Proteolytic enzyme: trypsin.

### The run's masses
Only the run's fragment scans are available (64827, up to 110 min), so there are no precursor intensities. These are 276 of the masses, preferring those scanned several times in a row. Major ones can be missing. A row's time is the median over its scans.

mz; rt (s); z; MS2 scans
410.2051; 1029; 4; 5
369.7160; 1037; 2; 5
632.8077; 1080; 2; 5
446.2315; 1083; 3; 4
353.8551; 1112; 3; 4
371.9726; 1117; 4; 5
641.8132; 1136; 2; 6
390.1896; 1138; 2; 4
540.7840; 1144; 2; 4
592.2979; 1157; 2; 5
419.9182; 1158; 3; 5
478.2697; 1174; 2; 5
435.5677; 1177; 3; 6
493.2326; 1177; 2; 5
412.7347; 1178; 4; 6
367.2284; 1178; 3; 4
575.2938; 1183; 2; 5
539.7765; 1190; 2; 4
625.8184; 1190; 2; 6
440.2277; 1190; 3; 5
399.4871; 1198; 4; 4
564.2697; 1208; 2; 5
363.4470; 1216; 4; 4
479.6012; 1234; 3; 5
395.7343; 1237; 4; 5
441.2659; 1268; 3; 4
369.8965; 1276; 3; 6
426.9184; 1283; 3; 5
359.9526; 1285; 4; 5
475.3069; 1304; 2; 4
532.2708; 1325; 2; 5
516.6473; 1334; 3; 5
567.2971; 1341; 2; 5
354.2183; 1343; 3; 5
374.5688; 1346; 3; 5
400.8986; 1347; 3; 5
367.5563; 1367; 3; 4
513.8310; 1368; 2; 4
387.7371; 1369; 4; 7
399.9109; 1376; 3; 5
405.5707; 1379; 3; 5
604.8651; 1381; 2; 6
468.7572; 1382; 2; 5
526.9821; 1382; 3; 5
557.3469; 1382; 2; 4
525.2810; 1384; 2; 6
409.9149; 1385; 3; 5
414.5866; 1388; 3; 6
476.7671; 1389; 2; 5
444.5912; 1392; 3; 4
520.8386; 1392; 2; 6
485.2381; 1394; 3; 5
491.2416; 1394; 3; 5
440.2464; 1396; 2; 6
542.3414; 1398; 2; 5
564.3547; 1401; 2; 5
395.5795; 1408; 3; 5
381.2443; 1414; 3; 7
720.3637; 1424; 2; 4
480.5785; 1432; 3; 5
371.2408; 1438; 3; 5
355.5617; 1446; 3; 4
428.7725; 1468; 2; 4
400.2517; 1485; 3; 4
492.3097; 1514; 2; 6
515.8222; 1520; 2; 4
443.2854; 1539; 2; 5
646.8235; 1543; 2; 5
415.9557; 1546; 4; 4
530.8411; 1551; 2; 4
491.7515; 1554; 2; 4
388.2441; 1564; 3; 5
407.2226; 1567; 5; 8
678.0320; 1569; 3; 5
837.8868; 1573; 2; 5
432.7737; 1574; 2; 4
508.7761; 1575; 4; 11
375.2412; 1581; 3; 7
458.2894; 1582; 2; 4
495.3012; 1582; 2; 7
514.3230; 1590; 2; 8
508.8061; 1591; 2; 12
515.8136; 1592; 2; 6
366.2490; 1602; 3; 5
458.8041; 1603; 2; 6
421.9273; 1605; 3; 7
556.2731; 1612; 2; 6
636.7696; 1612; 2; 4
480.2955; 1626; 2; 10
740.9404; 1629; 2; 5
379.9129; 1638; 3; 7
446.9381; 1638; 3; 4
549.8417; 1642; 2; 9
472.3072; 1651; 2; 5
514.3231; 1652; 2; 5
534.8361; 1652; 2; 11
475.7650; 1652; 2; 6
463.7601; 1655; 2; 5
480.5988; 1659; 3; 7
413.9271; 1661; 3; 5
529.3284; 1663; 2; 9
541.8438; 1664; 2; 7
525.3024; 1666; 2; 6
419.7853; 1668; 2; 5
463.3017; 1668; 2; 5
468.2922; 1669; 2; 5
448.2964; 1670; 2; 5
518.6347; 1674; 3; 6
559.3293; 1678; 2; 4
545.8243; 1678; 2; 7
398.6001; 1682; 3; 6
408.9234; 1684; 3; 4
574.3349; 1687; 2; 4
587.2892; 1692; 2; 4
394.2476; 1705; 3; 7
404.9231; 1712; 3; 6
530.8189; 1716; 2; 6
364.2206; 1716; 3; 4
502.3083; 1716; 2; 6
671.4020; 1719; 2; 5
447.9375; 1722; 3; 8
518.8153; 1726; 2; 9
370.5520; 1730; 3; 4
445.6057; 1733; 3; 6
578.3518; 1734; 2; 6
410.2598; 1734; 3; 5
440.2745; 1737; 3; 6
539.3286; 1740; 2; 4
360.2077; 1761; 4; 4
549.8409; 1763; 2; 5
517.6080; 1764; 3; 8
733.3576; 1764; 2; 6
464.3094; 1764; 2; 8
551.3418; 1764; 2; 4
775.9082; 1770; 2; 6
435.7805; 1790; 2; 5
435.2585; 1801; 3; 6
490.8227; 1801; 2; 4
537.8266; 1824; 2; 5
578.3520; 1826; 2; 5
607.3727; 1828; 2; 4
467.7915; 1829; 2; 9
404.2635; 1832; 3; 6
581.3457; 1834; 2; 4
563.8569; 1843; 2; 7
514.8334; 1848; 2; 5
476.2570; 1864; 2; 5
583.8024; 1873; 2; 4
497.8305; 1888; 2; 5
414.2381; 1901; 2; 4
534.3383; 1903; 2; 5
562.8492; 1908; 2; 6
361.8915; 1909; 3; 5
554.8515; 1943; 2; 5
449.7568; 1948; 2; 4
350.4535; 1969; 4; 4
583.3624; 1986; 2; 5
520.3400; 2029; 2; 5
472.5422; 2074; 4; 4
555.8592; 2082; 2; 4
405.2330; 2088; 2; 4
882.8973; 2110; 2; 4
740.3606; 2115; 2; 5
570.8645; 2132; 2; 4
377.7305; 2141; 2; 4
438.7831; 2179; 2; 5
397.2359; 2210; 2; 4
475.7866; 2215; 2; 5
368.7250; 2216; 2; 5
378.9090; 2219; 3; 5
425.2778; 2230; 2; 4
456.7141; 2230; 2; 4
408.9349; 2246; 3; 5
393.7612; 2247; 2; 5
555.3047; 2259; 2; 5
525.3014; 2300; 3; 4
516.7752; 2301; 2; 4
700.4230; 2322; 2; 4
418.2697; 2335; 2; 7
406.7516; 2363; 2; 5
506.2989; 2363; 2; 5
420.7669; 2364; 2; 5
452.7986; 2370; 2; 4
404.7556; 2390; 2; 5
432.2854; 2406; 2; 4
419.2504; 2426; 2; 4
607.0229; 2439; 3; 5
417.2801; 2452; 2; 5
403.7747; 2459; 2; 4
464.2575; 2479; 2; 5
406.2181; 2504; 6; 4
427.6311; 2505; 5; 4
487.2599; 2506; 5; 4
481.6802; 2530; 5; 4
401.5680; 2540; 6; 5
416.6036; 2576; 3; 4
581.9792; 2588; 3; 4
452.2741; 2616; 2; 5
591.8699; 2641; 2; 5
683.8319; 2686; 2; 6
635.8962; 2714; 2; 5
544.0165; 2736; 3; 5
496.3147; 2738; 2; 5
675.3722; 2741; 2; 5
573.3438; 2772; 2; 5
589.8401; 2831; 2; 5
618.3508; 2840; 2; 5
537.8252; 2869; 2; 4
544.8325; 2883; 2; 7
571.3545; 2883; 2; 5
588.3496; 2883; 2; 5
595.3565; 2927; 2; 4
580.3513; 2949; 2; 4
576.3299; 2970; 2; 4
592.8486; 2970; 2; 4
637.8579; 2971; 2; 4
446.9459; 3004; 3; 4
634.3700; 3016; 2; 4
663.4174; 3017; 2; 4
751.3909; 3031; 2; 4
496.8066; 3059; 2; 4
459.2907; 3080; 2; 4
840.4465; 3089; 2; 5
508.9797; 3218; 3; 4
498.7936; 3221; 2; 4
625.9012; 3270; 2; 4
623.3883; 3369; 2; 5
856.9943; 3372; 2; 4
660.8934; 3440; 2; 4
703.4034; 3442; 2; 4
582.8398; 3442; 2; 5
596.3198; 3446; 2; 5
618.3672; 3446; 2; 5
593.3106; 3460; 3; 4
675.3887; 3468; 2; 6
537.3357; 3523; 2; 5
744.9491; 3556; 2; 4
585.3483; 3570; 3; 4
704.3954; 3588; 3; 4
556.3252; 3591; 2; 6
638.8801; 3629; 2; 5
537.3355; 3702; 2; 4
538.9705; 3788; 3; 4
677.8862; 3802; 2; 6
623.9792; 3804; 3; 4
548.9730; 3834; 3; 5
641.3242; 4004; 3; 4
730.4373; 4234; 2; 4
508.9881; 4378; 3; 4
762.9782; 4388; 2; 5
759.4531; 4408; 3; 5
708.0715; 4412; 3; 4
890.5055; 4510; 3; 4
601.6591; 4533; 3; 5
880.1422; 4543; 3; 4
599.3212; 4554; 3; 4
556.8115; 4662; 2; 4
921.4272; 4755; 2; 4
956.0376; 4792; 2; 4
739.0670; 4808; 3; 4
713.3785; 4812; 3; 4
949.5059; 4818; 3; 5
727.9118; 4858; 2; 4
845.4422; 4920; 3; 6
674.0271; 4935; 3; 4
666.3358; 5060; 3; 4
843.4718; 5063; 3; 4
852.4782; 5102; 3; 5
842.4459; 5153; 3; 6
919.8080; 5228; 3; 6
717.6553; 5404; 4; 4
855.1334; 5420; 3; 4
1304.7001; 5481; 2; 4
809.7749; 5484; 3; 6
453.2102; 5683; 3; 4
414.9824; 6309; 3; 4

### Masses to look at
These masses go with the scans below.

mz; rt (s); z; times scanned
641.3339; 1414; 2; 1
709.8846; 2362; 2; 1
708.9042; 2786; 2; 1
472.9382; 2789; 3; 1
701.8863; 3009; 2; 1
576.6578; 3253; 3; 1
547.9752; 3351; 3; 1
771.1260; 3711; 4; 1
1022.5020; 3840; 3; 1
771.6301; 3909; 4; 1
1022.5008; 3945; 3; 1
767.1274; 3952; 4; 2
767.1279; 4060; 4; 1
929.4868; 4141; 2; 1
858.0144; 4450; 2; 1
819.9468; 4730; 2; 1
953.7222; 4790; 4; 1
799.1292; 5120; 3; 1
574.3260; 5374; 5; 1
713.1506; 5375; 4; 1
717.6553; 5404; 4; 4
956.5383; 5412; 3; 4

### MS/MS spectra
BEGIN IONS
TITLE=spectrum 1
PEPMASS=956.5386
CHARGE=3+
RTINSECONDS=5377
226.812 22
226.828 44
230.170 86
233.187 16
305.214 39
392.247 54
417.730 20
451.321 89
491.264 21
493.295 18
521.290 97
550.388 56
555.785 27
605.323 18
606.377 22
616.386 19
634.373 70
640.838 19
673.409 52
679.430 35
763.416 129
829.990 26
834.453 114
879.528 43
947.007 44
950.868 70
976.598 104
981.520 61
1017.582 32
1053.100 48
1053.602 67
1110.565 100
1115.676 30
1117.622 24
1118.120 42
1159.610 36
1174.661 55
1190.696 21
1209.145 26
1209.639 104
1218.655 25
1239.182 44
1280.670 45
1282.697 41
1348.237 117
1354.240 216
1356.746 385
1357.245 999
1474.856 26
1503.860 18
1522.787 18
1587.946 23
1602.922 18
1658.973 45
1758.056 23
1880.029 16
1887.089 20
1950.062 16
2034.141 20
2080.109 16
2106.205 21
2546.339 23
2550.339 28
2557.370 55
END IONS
Possible peptides:
- (+304.21)-SELEAFEVALENVRPTVEVK(+304.21): near certain
Peak labels:
763.42 b4
834.45 b5
976.60 y6
1209.64 b8
1110.57 b7
521.29 b2
451.32 y1
634.37 b3
950.87 parent-NH3^3+
1053.60 y16^2+ isotope
981.52 b6
550.39 y2
392.25 b1
673.41 y9^2+
1053.10 y16^2+
1658.97 y12
1280.67 b9
879.53 y13^2+
1118.12 y17^2+ isotope
305.21 intact tag
1159.61 b18^2+
679.43 y3
1017.58 y15^2+
1115.68 y7-NH3
829.99 y12^2+
1474.86 y10
1209.15 b19^2+
1117.62 y17^2+
1587.95 y11
1758.06 y13
606.38 a3
2034.14 y15
1887.09 y14
616.39 y8^2+
493.30 a2
1522.79 b11

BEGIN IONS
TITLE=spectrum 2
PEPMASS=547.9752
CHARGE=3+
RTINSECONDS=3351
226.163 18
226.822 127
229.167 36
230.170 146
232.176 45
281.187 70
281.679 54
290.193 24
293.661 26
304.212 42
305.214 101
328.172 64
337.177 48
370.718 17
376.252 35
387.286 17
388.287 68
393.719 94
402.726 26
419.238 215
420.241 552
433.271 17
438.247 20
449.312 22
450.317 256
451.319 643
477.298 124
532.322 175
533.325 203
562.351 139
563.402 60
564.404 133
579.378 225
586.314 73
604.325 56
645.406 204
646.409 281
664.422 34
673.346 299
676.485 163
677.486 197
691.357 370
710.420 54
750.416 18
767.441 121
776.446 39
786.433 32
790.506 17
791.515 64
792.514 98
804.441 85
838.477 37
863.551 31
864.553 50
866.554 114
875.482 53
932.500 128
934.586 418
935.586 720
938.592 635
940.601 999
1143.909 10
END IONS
Possible peptides:
- (+304.21)-DPSSLAGMQK(+304.21): near certain
Peak labels:
451.32 y1
420.24 b1
691.36 b4
673.35 b4-H2O
579.38 y2
562.35 y2-NH3
932.50 b7
767.44 y4
305.21 intact tag
804.44 b5
586.31 b3-H2O
604.33 b3
281.68 y2-NH3^2+
710.42 y3
875.48 b6
776.45 a5
838.48 y5
786.43 b5-H2O
290.19 y2^2+
226.16 y1^2+
750.42 y4-NH3

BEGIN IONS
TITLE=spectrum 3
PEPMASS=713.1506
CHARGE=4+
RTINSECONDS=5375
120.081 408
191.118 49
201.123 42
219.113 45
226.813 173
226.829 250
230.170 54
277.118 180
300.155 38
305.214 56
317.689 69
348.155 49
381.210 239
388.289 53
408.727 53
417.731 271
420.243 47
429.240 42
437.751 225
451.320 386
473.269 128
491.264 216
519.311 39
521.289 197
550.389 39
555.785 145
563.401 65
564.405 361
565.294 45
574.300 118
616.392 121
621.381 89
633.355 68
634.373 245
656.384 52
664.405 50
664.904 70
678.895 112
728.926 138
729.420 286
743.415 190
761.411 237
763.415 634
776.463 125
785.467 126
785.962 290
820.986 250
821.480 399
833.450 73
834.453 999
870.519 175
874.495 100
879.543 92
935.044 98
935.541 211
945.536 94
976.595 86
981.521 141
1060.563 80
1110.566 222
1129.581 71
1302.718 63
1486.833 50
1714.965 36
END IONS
Possible peptides:
- (+304.21)-SELEAFEVALE(-18.01)NVRPTVEVK(+304.21): toss-up
- (+304.21)-SELEAFEVALENVRPT(-18.01)VEVK(+304.21): long shot
The fragments leave the site open.
Peak labels (best match):
834.45 b5
763.42 b4
120.08 imm F
451.32 y1
820.99 y12^2+
634.37 b3
1110.57 b7
935.54 y14^2+ isotope
521.29 b2
277.12 internal-FE
870.52 y13^2+
981.52 b6
728.93 y10^2+
785.47 y11^2+
776.46 y11-H2O^2+
616.39 y8^2+
935.04 y14^2+
879.54 y5
976.60 y6
664.90 y9-H2O^2+ isotope
305.21 intact tag
664.41 y9-H2O^2+
191.12 internal-AF-CO
348.16 internal-EAF
219.11 internal-AF
201.12 internal-TV
550.39 y2
300.16 internal-EVA

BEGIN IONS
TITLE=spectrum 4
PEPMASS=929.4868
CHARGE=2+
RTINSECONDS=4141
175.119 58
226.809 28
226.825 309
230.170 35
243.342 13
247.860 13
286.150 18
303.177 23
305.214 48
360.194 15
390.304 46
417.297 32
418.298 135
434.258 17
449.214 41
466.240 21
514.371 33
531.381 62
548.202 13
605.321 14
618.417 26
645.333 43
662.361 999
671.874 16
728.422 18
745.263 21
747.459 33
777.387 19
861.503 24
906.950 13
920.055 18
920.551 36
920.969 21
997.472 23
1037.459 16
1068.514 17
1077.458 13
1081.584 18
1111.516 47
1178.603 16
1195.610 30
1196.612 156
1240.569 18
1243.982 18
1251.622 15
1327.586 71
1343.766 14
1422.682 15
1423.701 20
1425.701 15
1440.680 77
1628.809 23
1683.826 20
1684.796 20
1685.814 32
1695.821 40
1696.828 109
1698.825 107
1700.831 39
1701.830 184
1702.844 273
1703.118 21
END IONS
Possible peptides:
- (+304.21)-LLSENGYDPVYGAR: near certain
Peak labels:
662.36 y6
1196.61 b8
418.30 b1
1440.68 y13
1327.59 y12
531.38 b2
175.12 y1
305.21 intact tag
1111.52 y10
390.30 a1
645.33 y6-NH3
449.21 y4-NH3
747.46 b4
618.42 b3
861.50 b5
997.47 y9
303.18 y3
466.24 y4
920.97 parent-NH3^2+
777.39 y7
1081.58 b7
286.15 y3-NH3
1240.57 y11
1178.60 b8-H2O
360.19 internal-PVY

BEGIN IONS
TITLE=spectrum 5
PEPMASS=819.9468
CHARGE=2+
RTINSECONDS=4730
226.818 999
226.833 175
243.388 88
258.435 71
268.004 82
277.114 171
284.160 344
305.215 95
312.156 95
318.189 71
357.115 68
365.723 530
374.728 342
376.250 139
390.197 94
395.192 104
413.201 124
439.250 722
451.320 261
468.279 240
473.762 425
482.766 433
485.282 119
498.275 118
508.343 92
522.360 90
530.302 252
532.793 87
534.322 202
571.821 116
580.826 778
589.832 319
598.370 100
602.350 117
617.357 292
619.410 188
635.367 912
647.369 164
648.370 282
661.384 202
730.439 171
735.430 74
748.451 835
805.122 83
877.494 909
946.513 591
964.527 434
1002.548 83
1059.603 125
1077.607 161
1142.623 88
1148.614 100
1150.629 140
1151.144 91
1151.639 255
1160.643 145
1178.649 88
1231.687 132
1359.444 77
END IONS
Possible peptides:
- (+304.21)-ASATIESLTALSGN: near certain
Peak labels:
635.37 b4
877.49 b6
748.45 b5
946.51 b7-H2O
964.53 b7
617.36 b4-H2O
534.32 b3
730.44 b5-H2O
277.11 y3
1077.61 b8
1160.64 b9-H2O
376.25 b1
1231.69 b10-H2O
1059.60 b8-H2O
305.22 intact tag
390.20 y4
1178.65 b9

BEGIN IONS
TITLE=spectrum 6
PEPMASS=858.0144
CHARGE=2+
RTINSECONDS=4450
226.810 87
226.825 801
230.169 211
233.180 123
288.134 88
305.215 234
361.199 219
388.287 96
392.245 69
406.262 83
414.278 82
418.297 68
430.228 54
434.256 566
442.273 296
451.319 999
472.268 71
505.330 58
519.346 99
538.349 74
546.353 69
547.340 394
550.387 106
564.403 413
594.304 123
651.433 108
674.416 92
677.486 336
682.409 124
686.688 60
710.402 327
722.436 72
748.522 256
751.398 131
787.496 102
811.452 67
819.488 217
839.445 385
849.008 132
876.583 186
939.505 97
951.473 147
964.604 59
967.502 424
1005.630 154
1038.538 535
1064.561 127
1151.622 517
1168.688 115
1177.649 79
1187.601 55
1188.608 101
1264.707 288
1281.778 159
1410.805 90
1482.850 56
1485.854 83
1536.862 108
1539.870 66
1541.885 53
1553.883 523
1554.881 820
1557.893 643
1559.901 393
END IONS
Possible peptides:
- (+304.21)-ELYEQALLK(+304.21): near certain
Peak labels:
451.32 y1
434.26 b1
1038.54 b6
1151.62 b7
967.50 b5
564.40 y2
547.34 b2
839.45 b4
677.49 y3
710.40 b3
1264.71 b8
748.52 y4
305.22 intact tag
876.58 y5
1281.78 y8
1005.63 y6
849.01 parent-H2O^2+
682.41 a3
1168.69 y7
519.35 a2
939.51 a5
406.26 a1
811.45 a4

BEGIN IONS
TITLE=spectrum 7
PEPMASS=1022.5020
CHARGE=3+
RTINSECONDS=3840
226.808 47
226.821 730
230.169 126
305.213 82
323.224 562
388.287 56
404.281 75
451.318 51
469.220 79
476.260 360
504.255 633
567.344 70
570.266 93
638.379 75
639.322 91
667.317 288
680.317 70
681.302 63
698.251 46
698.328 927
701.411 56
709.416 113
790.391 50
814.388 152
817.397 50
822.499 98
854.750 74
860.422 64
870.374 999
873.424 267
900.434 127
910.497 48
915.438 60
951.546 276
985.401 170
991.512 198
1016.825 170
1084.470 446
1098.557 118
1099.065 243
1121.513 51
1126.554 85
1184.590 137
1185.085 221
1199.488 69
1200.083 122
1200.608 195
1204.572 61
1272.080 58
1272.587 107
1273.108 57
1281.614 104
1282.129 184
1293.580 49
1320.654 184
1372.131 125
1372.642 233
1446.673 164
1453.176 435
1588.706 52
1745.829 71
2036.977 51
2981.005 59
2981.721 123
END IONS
Possible peptides:
- (+304.21)-VD(-18.01)GLHYFSDNK(+304.21)DVDGDQTYMR: long shot
- (+304.21)-VDGLHYFSD(-18.01)NK(+304.21)DVDGDQTYMR: long shot
- (+304.21)-VDGLHYFS(-18.01)DNK(+304.21)DVDGDQTYMR: long shot
The fragments leave the site open.
Peak labels (best match):
870.37 y7
698.33 y5
1084.47 y9
873.42 y12^2+
1099.07 b14^2+ isotope
1185.09 b16^2+ isotope
991.51 b12^2+
1320.65 b9
1016.83 parent-NH3^3+
985.40 y8
1184.59 b16^2+
1098.56 b14^2+
570.27 y4
305.21 intact tag
469.22 y3
404.28 b1
1745.83 y12
680.32 y5-H2O
1199.49 y10
681.30 y5-NH3

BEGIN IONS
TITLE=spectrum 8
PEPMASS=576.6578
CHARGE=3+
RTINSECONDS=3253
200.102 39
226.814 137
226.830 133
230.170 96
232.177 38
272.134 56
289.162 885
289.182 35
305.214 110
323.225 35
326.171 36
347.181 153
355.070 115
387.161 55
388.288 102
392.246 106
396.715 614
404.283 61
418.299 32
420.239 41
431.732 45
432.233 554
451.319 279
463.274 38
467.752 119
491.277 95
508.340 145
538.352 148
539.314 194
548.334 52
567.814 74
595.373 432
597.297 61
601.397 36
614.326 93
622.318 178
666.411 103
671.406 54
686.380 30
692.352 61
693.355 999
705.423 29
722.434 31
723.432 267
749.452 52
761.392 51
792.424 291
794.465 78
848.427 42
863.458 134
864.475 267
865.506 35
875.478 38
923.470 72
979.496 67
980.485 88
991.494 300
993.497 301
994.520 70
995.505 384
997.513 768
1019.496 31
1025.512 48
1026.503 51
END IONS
Possible peptides:
- (+304.21)-ADMAVAAAGAGSK(+304.21): near certain
Peak labels:
693.36 b4
595.37 y3
792.42 b5
451.32 y1
723.43 y5
622.32 b3
538.35 y2
863.46 b6
305.21 intact tag
666.41 y4
491.28 b2
794.47 y6
200.10 internal-AAG
865.51 y7
289.18 y3-H2O^2+
705.42 y5-H2O
Apparently also in the isolation window: (+304.21)-SFPLDGGR [z=2] - y3 289.16, b2 539.31, y6 614.33, b4 749.45, y7 761.39, b5 864.48

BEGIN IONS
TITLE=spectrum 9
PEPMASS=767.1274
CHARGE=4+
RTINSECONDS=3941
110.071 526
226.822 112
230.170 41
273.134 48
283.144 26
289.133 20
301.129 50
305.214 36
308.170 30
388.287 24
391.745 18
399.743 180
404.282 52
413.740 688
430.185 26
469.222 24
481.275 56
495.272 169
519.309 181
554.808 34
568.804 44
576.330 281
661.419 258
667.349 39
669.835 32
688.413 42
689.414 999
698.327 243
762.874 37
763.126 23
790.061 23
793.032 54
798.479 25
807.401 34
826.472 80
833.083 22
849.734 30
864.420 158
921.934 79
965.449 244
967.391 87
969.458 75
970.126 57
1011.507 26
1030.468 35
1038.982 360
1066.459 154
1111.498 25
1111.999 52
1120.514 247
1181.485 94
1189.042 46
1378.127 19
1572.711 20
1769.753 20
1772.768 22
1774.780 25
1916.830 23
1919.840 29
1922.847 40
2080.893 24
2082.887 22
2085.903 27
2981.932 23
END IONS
Possible peptides:
- (+304.21)-VDGLHYFSDNK(+304.21)DVD(-18.01)GDQTYMR: toss-up
- (+304.21)-VDGLHYFSDNK(+304.21)DVDGD(-18.01)QTYMR: toss-up
The fragments leave the site open.
Peak labels (best match):
689.41 b4
413.74 b5^2+
110.07 imm H
1038.98 y15^2+
576.33 b3
661.42 a4
1120.51 y16^2+
965.45 y14^2+
698.33 y5
519.31 b2
495.27 b6^2+
864.42 y12^2+
1066.46 y9
1181.49 y10
967.39 y8
826.47 b5
921.93 y13^2+
793.03 y17^3+
404.28 b1
1112.00 y16-NH3^2+
301.13 internal-HY
273.13 internal-HY-CO
1189.04 y17^2+
568.80 b7^2+
667.35 b12^3+
762.87 parent-NH3^4+
305.21 intact tag
1030.47 y15-NH3^2+
807.40 y11^2+
669.84 b9^2+
849.73 y19^3+
308.17 internal-GLH
798.48 a5
469.22 y3
763.13 parent-NH3^4+ isotope
790.06 b16^3+
289.13 y2-NH3

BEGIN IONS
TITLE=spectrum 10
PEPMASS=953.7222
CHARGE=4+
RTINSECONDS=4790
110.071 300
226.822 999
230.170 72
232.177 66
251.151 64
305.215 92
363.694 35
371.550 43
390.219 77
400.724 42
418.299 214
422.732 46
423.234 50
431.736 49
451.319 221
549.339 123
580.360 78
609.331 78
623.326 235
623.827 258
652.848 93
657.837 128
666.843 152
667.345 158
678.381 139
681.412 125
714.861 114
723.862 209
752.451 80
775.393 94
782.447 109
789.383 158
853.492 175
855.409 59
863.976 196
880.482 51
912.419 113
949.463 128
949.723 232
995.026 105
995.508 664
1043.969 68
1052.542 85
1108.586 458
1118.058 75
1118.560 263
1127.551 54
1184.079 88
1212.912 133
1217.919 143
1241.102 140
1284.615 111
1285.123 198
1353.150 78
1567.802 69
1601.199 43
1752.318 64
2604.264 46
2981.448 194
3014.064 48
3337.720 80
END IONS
Possible peptides:
- (+304.21)-IMETTDLHSNMMDFDYYK(+304.21)DTATEK(+304.21): near certain
Peak labels:
995.51 b6
1108.59 b7
110.07 imm H
623.83 b8^2+ isotope
623.33 b8^2+
451.32 y1
418.30 b1
723.86 b10^2+
863.98 y9^2+
853.49 y5
789.38 b11^2+
667.35 b9^2+ isotope
666.84 b9^2+
678.38 b3
949.46 parent-NH3^4+
657.84 b9-H2O^2+
681.41 y3
549.34 b2
714.86 b10-H2O^2+
912.42 b13^2+
782.45 y8^2+
995.03 y11^2+
305.22 intact tag
1052.54 y12^2+
752.45 y4
580.36 y2
1118.06 y13^2+
251.15 internal-LH
880.48 b5

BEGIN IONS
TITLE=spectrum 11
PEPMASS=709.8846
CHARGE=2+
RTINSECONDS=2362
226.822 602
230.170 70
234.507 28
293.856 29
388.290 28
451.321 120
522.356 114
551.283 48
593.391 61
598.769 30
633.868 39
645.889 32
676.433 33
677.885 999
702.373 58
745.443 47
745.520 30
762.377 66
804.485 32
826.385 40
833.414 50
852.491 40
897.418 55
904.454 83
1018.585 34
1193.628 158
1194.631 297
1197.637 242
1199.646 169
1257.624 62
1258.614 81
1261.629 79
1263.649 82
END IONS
Possible peptides:
- (+304.21)-MDQM(+15.99)AAK(+304.21): toss-up
- (+304.21)-M(+15.99)DQMAAK(+304.21): toss-up
The fragments leave the site open.
Peak labels (best match):
677.89 parent-CH4SO^2+
451.32 y1
522.36 y2
904.45 b6-CH4SO
762.38 b4-CH4SO
593.39 y3
897.42 b5
833.41 b5-CH4SO
551.28 b2
826.39 b4
676.43 y4-CH4SO

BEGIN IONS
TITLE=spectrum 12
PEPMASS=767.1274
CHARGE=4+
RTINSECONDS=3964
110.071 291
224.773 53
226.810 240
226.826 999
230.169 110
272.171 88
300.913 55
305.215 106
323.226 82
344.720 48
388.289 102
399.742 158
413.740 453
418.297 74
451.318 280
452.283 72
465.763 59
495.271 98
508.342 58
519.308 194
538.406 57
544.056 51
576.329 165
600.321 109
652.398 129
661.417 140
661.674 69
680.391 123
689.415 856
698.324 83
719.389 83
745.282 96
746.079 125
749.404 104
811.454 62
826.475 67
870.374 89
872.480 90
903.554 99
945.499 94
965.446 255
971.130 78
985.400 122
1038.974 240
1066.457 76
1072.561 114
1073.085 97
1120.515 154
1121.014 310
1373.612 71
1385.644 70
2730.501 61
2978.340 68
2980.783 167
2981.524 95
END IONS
Possible peptides:
- (+304.21)-VDGLHYFSD(-18.01)NK(+304.21)DVDGDQTYMR: long shot
- (+304.21)-VDGLHYFSDNK(+304.21)D(-18.01)VDGDQTYMR: long shot
- (+304.21)-VDGLHYFS(-18.01)DNK(+304.21)DVDGDQTYMR: long shot
The fragments leave the site open.
Peak labels (best match):
689.42 b4
413.74 b5^2+
1121.01 y16^2+ isotope
110.07 imm H
965.45 y14^2+
1038.97 y15^2+
519.31 b2
576.33 b3
1120.52 y16^2+
661.42 a4
985.40 y8
305.22 intact tag
495.27 b6^2+
870.37 y7
698.32 y5
1066.46 y9-H2O
826.48 b5

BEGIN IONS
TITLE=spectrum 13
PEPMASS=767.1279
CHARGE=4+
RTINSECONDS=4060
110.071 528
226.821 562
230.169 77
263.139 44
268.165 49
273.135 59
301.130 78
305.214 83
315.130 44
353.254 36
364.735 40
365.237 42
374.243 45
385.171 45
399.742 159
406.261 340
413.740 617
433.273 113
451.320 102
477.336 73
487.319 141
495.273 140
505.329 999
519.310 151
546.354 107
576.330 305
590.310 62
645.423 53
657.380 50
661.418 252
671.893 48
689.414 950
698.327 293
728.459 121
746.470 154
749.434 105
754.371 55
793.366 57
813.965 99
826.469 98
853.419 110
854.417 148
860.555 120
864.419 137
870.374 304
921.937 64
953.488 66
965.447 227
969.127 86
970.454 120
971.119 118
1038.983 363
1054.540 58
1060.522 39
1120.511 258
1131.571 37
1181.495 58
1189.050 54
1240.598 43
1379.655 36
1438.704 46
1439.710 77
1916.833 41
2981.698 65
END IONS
Possible peptides:
- (+304.21)-VDGLHYFSDNK(+304.21)D(-18.01)VDGDQTYMR: toss-up
- (+304.21)-VDGLHYFSDNK(+304.21)DVD(-18.01)GDQTYMR: toss-up
The fragments leave the site open.
Peak labels (best match):
689.41 b4
413.74 b5^2+
110.07 imm H
1038.98 y15^2+
576.33 b3
870.37 y7
698.33 y5
1120.51 y16^2+
661.42 a4
965.45 y14^2+
519.31 b2
495.27 b6^2+
864.42 y12^2+
826.47 b5
305.21 intact tag
301.13 internal-HY
921.94 y13^2+
273.14 internal-HY-CO
1181.50 y10
1189.05 y17^2+

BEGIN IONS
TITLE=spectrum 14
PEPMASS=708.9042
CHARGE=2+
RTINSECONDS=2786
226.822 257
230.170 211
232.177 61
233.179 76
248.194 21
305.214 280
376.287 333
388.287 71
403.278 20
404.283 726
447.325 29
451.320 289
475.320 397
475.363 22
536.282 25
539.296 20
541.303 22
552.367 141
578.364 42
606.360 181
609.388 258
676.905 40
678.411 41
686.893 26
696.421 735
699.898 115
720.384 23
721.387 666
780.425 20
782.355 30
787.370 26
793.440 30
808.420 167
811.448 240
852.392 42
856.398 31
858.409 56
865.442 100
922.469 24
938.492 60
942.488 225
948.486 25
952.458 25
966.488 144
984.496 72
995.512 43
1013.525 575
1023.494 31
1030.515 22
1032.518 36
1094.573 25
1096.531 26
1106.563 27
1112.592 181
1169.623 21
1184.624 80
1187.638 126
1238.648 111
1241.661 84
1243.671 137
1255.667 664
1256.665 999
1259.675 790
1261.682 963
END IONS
Possible peptides:
- (+304.21)-VAMDSGTK(+304.21): near certain
Peak labels:
696.42 y4
404.28 b1
721.39 b4
1013.53 y7
475.32 b2
376.29 a1
451.32 y1
305.21 intact tag
609.39 y3
811.45 y5
942.49 y6
606.36 b3
808.42 b5
966.49 b7
552.37 y2
699.90 parent-H2O^2+
865.44 b6
938.49 a7
995.51 y7-H2O
578.36 a3
678.41 y4-H2O
793.44 y5-H2O
447.33 a2
948.49 b7-H2O
780.43 a5

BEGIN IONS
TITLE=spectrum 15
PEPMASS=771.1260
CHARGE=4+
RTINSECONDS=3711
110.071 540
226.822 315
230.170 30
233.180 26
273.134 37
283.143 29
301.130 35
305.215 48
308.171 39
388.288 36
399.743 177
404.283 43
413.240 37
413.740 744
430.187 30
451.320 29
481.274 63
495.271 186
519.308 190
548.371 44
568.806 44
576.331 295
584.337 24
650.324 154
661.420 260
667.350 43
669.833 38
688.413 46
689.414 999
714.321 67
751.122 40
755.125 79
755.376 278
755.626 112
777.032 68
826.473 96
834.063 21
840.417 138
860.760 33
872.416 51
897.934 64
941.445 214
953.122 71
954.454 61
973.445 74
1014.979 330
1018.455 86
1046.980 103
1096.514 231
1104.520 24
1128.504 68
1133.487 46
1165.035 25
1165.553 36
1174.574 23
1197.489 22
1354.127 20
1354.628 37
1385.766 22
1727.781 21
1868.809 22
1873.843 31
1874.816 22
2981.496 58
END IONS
Possible peptides:
- (+304.21)-VDGLHYFSDNK(+304.21)D(-18.01)VDGDQTYM(+15.99)R: long shot
- (+304.21)-VDGLHYFSDNK(+304.21)DVD(-18.01)GDQTYM(+15.99)R: long shot
- (+304.21)-VDGLHYFSDNK(+304.21)DVDGD(-18.01)QTYM(+15.99)R: long shot
The fragments leave the site open.
Peak labels (best match):
689.41 b4
413.74 b5^2+
110.07 imm H
1014.98 y15-CH4SO^2+
576.33 b3
661.42 a4
1096.51 y16-CH4SO^2+
941.45 y14-CH4SO^2+
519.31 b2
495.27 b6^2+
650.32 y5-CH4SO
840.42 y12-CH4SO^2+
1046.98 y15^2+
826.47 b5
755.13 parent-CH4SO^4+
973.45 y14^2+
1128.50 y16^2+
714.32 y5
872.42 y12^2+
305.22 intact tag
1133.49 y10-CH4SO
568.81 b7^2+
404.28 b1
308.17 internal-GLH
669.83 b9^2+
273.13 internal-HY-CO
301.13 internal-HY
1197.49 y10

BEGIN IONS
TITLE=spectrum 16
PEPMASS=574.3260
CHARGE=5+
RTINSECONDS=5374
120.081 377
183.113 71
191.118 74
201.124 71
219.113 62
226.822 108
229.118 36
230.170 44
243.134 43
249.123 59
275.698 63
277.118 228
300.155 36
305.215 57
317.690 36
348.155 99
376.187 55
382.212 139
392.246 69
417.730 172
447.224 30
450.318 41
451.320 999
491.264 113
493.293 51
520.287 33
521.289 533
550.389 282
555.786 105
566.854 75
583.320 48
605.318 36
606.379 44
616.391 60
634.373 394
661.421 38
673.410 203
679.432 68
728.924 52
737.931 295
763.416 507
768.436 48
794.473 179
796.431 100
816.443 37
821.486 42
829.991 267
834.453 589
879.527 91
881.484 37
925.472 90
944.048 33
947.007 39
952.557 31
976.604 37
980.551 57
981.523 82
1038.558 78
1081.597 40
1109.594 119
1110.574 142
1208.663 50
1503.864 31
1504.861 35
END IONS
The same neutral mass as scan 1, in a different charge state and at about the same time. Recurring here: that scan's y1, y2, y3, y6, y8^2+, y9^2+, y12^2+ and y13^2+.
Possible peptides:
- (+304.21)-SELEAFEVALENVRPTVEVK(+304.21): near certain
Peak labels:
451.32 y1
834.45 b5
521.29 b2
763.42 b4
634.37 b3
120.08 imm F
737.93 y10^2+
550.39 y2
829.99 y12^2+
277.12 internal-FE
673.41 y9^2+
794.47 y11^2+
1110.57 b7
348.16 internal-EAF
879.53 y13^2+
981.52 b6
566.85 y7^2+
191.12 internal-AF-CO
201.12 internal-TV
183.11 internal-TV-H2O
392.25 b1
679.43 y3
275.70 y2^2+
219.11 internal-AF
616.39 y8^2+
249.12 internal-FE-CO
305.22 intact tag
376.19 internal-FEV
728.92 y10-H2O^2+
493.29 a2
606.38 a3
243.13 internal-EL
821.49 y12-NH3^2+
661.42 y3-H2O
816.44 b5-H2O
976.60 y6
229.12 internal-EV
300.16 internal-EVA
944.05 y14^2+
447.22 internal-AFEV

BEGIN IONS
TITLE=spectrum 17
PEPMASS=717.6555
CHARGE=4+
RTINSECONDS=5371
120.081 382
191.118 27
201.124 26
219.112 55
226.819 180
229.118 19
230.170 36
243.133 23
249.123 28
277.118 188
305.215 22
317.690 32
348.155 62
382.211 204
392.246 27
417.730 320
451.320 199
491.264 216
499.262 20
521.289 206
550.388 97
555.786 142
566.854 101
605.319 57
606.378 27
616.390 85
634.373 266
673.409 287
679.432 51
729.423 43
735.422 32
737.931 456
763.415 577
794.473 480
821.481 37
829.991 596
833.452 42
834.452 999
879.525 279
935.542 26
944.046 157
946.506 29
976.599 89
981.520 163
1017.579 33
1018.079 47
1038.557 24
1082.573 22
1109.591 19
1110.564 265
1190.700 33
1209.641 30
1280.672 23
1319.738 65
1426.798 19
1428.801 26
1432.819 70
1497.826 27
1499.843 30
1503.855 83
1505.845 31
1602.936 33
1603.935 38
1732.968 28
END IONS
The same neutral mass as scan 16, at another charge and at about the same time. Recurring here: scan 16's y7^2+, y8^2+, y9^2+, y10^2+, y11^2+, y12^2+, y13^2+ and y14^2+.
Possible peptides:
- (+304.21)-SELEAFEVALENVRPTVEVK(+304.21): near certain
Peak labels:
834.45 b5
829.99 y12^2+
763.42 b4
794.47 y11^2+
737.93 y10^2+
120.08 imm F
673.41 y9^2+
879.53 y13^2+
634.37 b3
1110.56 b7
521.29 b2
451.32 y1
277.12 internal-FE
981.52 b6
944.05 y14^2+
566.85 y7^2+
550.39 y2
976.60 y6
616.39 y8^2+
348.16 internal-EAF
219.11 internal-AF
679.43 y3
1018.08 y15^2+ isotope
729.42 y10-NH3^2+
821.48 y12-NH3^2+
1017.58 y15^2+
735.42 a4
1209.64 b8
946.51 b14^2+
249.12 internal-FE-CO
392.25 b1
606.38 a3
191.12 internal-AF-CO
935.54 y14-NH3^2+
201.12 internal-TV
243.13 internal-EL
1280.67 b9
1082.57 a7
305.22 intact tag
499.26 internal-ENVR
229.12 internal-EV

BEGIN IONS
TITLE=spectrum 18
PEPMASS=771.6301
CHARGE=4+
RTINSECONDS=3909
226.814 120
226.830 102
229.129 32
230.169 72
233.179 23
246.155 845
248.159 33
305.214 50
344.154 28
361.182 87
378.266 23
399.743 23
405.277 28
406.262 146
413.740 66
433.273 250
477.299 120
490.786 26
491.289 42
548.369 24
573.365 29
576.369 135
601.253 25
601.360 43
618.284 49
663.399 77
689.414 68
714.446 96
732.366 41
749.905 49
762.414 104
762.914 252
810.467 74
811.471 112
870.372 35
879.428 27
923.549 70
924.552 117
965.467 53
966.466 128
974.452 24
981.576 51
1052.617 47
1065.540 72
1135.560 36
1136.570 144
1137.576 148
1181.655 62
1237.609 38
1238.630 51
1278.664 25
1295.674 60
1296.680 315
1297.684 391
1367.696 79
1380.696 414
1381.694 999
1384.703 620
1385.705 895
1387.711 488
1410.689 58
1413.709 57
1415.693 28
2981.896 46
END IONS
Possible peptides:
- (+304.21)-VDGLHYFSDNK(+304.21)DVDGDQTYMR: toss-up
Peak labels:
1380.70 b19-H2O^2+
689.41 b4
413.74 b5^2+
965.47 y14-H2O^2+
305.21 intact tag
870.37 y7
974.45 y14^2+
Apparently also in the isolation window: (+304.21)-TAVSFLGAEDAR [z=2] - y2 246.16, y3 361.18, b2 477.30, b3 576.37, y6 618.28, b4 663.40, b5 810.47, b6 923.55, b10 1295.67

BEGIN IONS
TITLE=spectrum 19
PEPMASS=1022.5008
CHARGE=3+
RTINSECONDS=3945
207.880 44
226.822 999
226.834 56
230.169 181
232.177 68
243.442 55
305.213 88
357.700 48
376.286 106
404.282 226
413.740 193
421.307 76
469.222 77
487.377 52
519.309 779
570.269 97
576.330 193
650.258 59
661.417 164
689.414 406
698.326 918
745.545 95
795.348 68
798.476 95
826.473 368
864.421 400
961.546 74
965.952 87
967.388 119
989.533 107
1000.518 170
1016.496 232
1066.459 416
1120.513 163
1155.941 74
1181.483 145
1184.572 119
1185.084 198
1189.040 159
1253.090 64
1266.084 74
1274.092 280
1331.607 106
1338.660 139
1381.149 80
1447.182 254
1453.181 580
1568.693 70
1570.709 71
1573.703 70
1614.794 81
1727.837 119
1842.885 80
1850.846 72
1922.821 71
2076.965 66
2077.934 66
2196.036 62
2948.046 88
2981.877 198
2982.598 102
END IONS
Possible peptides:
- (+304.21)-VDGLHYFSDNK(+304.21)DVDGD(-18.01)QTYMR: likely
- (+304.21)-VDGLHYFSDNK(+304.21)DVD(-18.01)GDQTYMR: long shot
The fragments leave the site open.
Peak labels (best match):
698.33 y5
519.31 b2
1066.46 y9
689.41 b4
864.42 y12^2+
826.47 b5
1274.09 y19^2+
1016.50 parent-H2O^3+
404.28 b1
1185.08 b16^2+ isotope
413.74 b5^2+
576.33 b3
1000.52 b12^2+
661.42 a4
1120.51 y16^2+
1189.04 y17^2+
1181.48 y10
1338.66 b9
1184.57 b16^2+
967.39 y8
1727.84 y12
989.53 b6
1331.61 y20^2+
376.29 a1
570.27 y4
798.48 a5
305.21 intact tag
469.22 y3
961.55 a6
795.35 y6
2076.97 y15

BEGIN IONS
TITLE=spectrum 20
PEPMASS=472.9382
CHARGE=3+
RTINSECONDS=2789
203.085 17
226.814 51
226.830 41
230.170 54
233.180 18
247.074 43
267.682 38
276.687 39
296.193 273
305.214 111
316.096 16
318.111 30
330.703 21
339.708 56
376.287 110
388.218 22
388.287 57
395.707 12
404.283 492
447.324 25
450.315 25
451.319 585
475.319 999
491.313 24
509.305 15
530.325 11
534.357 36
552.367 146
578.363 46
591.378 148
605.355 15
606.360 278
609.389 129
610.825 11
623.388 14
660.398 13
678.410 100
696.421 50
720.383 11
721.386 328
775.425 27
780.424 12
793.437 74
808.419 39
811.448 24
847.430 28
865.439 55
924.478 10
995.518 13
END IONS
The same neutral mass as scan 14, at another charge and at about the same time. Recurring here: that scan's b4, b5, b6, y1, y2, y3, y4 and y5.
Possible peptides:
- (+304.21)-VAMDSGTK(+304.21): near certain
Peak labels:
475.32 b2
451.32 y1
404.28 b1
721.39 b4
606.36 b3
296.19 y3-H2O^2+
591.38 y3-H2O
552.37 y2
609.39 y3
305.21 intact tag
376.29 a1
678.41 y4-H2O
793.44 y5-H2O
339.71 y4-H2O^2+
865.44 b6
696.42 y4
578.36 a3
247.07 internal-MD
808.42 b5
276.69 y2^2+
267.68 y2-H2O^2+
534.36 y2-H2O
318.11 internal-AMD
847.43 b6-H2O
447.32 a2
811.45 y5
203.09 internal-AM
995.52 y7-H2O
780.42 a5
924.48 y6-H2O

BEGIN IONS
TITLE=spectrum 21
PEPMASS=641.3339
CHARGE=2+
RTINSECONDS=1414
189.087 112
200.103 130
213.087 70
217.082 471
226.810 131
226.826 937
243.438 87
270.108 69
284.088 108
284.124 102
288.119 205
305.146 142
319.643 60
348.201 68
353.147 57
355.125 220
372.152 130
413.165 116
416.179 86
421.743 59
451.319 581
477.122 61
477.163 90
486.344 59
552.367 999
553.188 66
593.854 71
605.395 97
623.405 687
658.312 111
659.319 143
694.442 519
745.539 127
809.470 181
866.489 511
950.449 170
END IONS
Possible peptides:
- TDAQGDAATK(+304.21): near certain
Peak labels:
552.37 y2
623.41 y3
451.32 y1
694.44 y4
866.49 y6
217.08 b2
288.12 b3
809.47 y5
200.10 internal-AQ
372.15 internal-DAQG
189.09 a2
605.40 y3-H2O
416.18 b4
270.11 b3-H2O

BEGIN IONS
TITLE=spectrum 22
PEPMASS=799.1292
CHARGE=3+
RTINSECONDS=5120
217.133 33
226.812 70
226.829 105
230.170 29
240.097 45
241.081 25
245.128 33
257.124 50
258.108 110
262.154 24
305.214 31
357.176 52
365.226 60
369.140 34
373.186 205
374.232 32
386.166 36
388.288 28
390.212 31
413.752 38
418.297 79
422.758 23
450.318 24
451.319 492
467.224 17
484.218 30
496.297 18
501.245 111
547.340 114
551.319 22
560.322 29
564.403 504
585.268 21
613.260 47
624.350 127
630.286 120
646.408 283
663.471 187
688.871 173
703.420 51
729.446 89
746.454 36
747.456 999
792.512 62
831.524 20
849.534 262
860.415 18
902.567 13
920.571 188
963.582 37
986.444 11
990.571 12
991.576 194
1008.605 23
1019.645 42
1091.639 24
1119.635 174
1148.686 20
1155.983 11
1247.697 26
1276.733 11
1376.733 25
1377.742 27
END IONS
Possible peptides:
- (+304.21)-LEVTPFQQEVAGEVLK(+304.21): near certain
Peak labels:
747.46 b4
564.40 y2
451.32 y1
646.41 b3
849.53 y5
373.19 internal-PFQ
991.58 b6
920.57 y6
663.47 y3
1119.64 b7
630.29 internal-PFQQE
547.34 b2
501.25 internal-PFQQ
258.11 internal-QE
729.45 b4-H2O
418.30 b1
792.51 y4
357.18 internal-QEV
257.12 internal-QQ
240.10 internal-QE-H2O
1019.65 y7
963.58 a6
386.17 internal-QQE
245.13 internal-PF
217.13 internal-PF-CO
305.21 intact tag
1377.74 b9 isotope
1247.70 b8
1376.73 b9
1091.64 a7
831.52 y5-H2O
1148.69 y8
902.57 y6-H2O
1276.73 y9

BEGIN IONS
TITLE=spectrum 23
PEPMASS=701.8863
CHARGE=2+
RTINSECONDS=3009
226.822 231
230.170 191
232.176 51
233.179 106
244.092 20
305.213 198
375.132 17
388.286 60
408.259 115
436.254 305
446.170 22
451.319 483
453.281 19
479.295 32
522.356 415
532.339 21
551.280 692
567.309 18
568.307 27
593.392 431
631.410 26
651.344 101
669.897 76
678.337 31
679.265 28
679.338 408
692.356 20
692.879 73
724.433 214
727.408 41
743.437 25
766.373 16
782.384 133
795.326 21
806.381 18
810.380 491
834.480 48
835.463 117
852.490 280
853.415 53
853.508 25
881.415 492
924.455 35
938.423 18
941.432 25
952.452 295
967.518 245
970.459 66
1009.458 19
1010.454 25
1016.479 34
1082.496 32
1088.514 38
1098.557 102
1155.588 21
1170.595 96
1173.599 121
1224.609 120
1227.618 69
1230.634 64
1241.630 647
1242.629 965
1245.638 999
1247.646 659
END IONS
Possible peptides:
- (+304.21)-MDQMAAK(+304.21): near certain
Peak labels:
551.28 b2
881.42 b5
810.38 b4
451.32 y1
593.39 y3
522.36 y2
679.34 b3
436.25 b1
952.45 b6
852.49 y5
967.52 y6
724.43 y4
305.21 intact tag
782.38 a4
835.46 y5-NH3
408.26 a1
651.34 a3
692.88 parent-H2O^2+
853.42 a5
924.46 a6
446.17 internal-DQMA
244.09 internal-DQ
375.13 internal-DQM

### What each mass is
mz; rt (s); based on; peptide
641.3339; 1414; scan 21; TDAQGDAATK(+304.21)
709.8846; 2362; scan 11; (+304.21)-MDQM(+15.99)AAK(+304.21) (site uncertain)
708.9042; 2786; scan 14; (+304.21)-VAMDSGTK(+304.21)
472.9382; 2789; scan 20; (+304.21)-VAMDSGTK(+304.21)
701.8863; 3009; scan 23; (+304.21)-MDQMAAK(+304.21)
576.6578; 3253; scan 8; (+304.21)-ADMAVAAAGAGSK(+304.21)
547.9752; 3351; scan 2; (+304.21)-DPSSLAGMQK(+304.21)
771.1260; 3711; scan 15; (+304.21)-VDGLHYFSDNK(+304.21)D(-18.01)VDGDQTYM(+15.99)R (site uncertain)
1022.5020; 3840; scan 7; (+304.21)-VD(-18.01)GLHYFSDNK(+304.21)DVDGDQTYMR (only a guess)
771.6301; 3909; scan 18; (+304.21)-VDGLHYFSDNK(+304.21)DVDGDQTYMR (uncertain)
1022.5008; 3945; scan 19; (+304.21)-VDGLHYFSDNK(+304.21)DVDGD(-18.01)QTYMR (site uncertain)
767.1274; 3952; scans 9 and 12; (+304.21)-VDGLHYFSDNK(+304.21)DVD(-18.01)GDQTYMR (site uncertain)
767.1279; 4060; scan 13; (+304.21)-VDGLHYFSDNK(+304.21)D(-18.01)VDGDQTYMR (site uncertain)
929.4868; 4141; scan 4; (+304.21)-LLSENGYDPVYGAR
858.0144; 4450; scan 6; (+304.21)-ELYEQALLK(+304.21)
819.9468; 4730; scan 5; (+304.21)-ASATIESLTALSGN
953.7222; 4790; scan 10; (+304.21)-IMETTDLHSNMMDFDYYK(+304.21)DTATEK(+304.21)
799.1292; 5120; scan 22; (+304.21)-LEVTPFQQEVAGEVLK(+304.21)
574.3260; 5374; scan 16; (+304.21)-SELEAFEVALENVRPTVEVK(+304.21)
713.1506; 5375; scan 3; (+304.21)-SELEAFEVALE(-18.01)NVRPTVEVK(+304.21) (only a guess)
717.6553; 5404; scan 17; (+304.21)-SELEAFEVALENVRPTVEVK(+304.21)
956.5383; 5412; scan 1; (+304.21)-SELEAFEVALENVRPTVEVK(+304.21)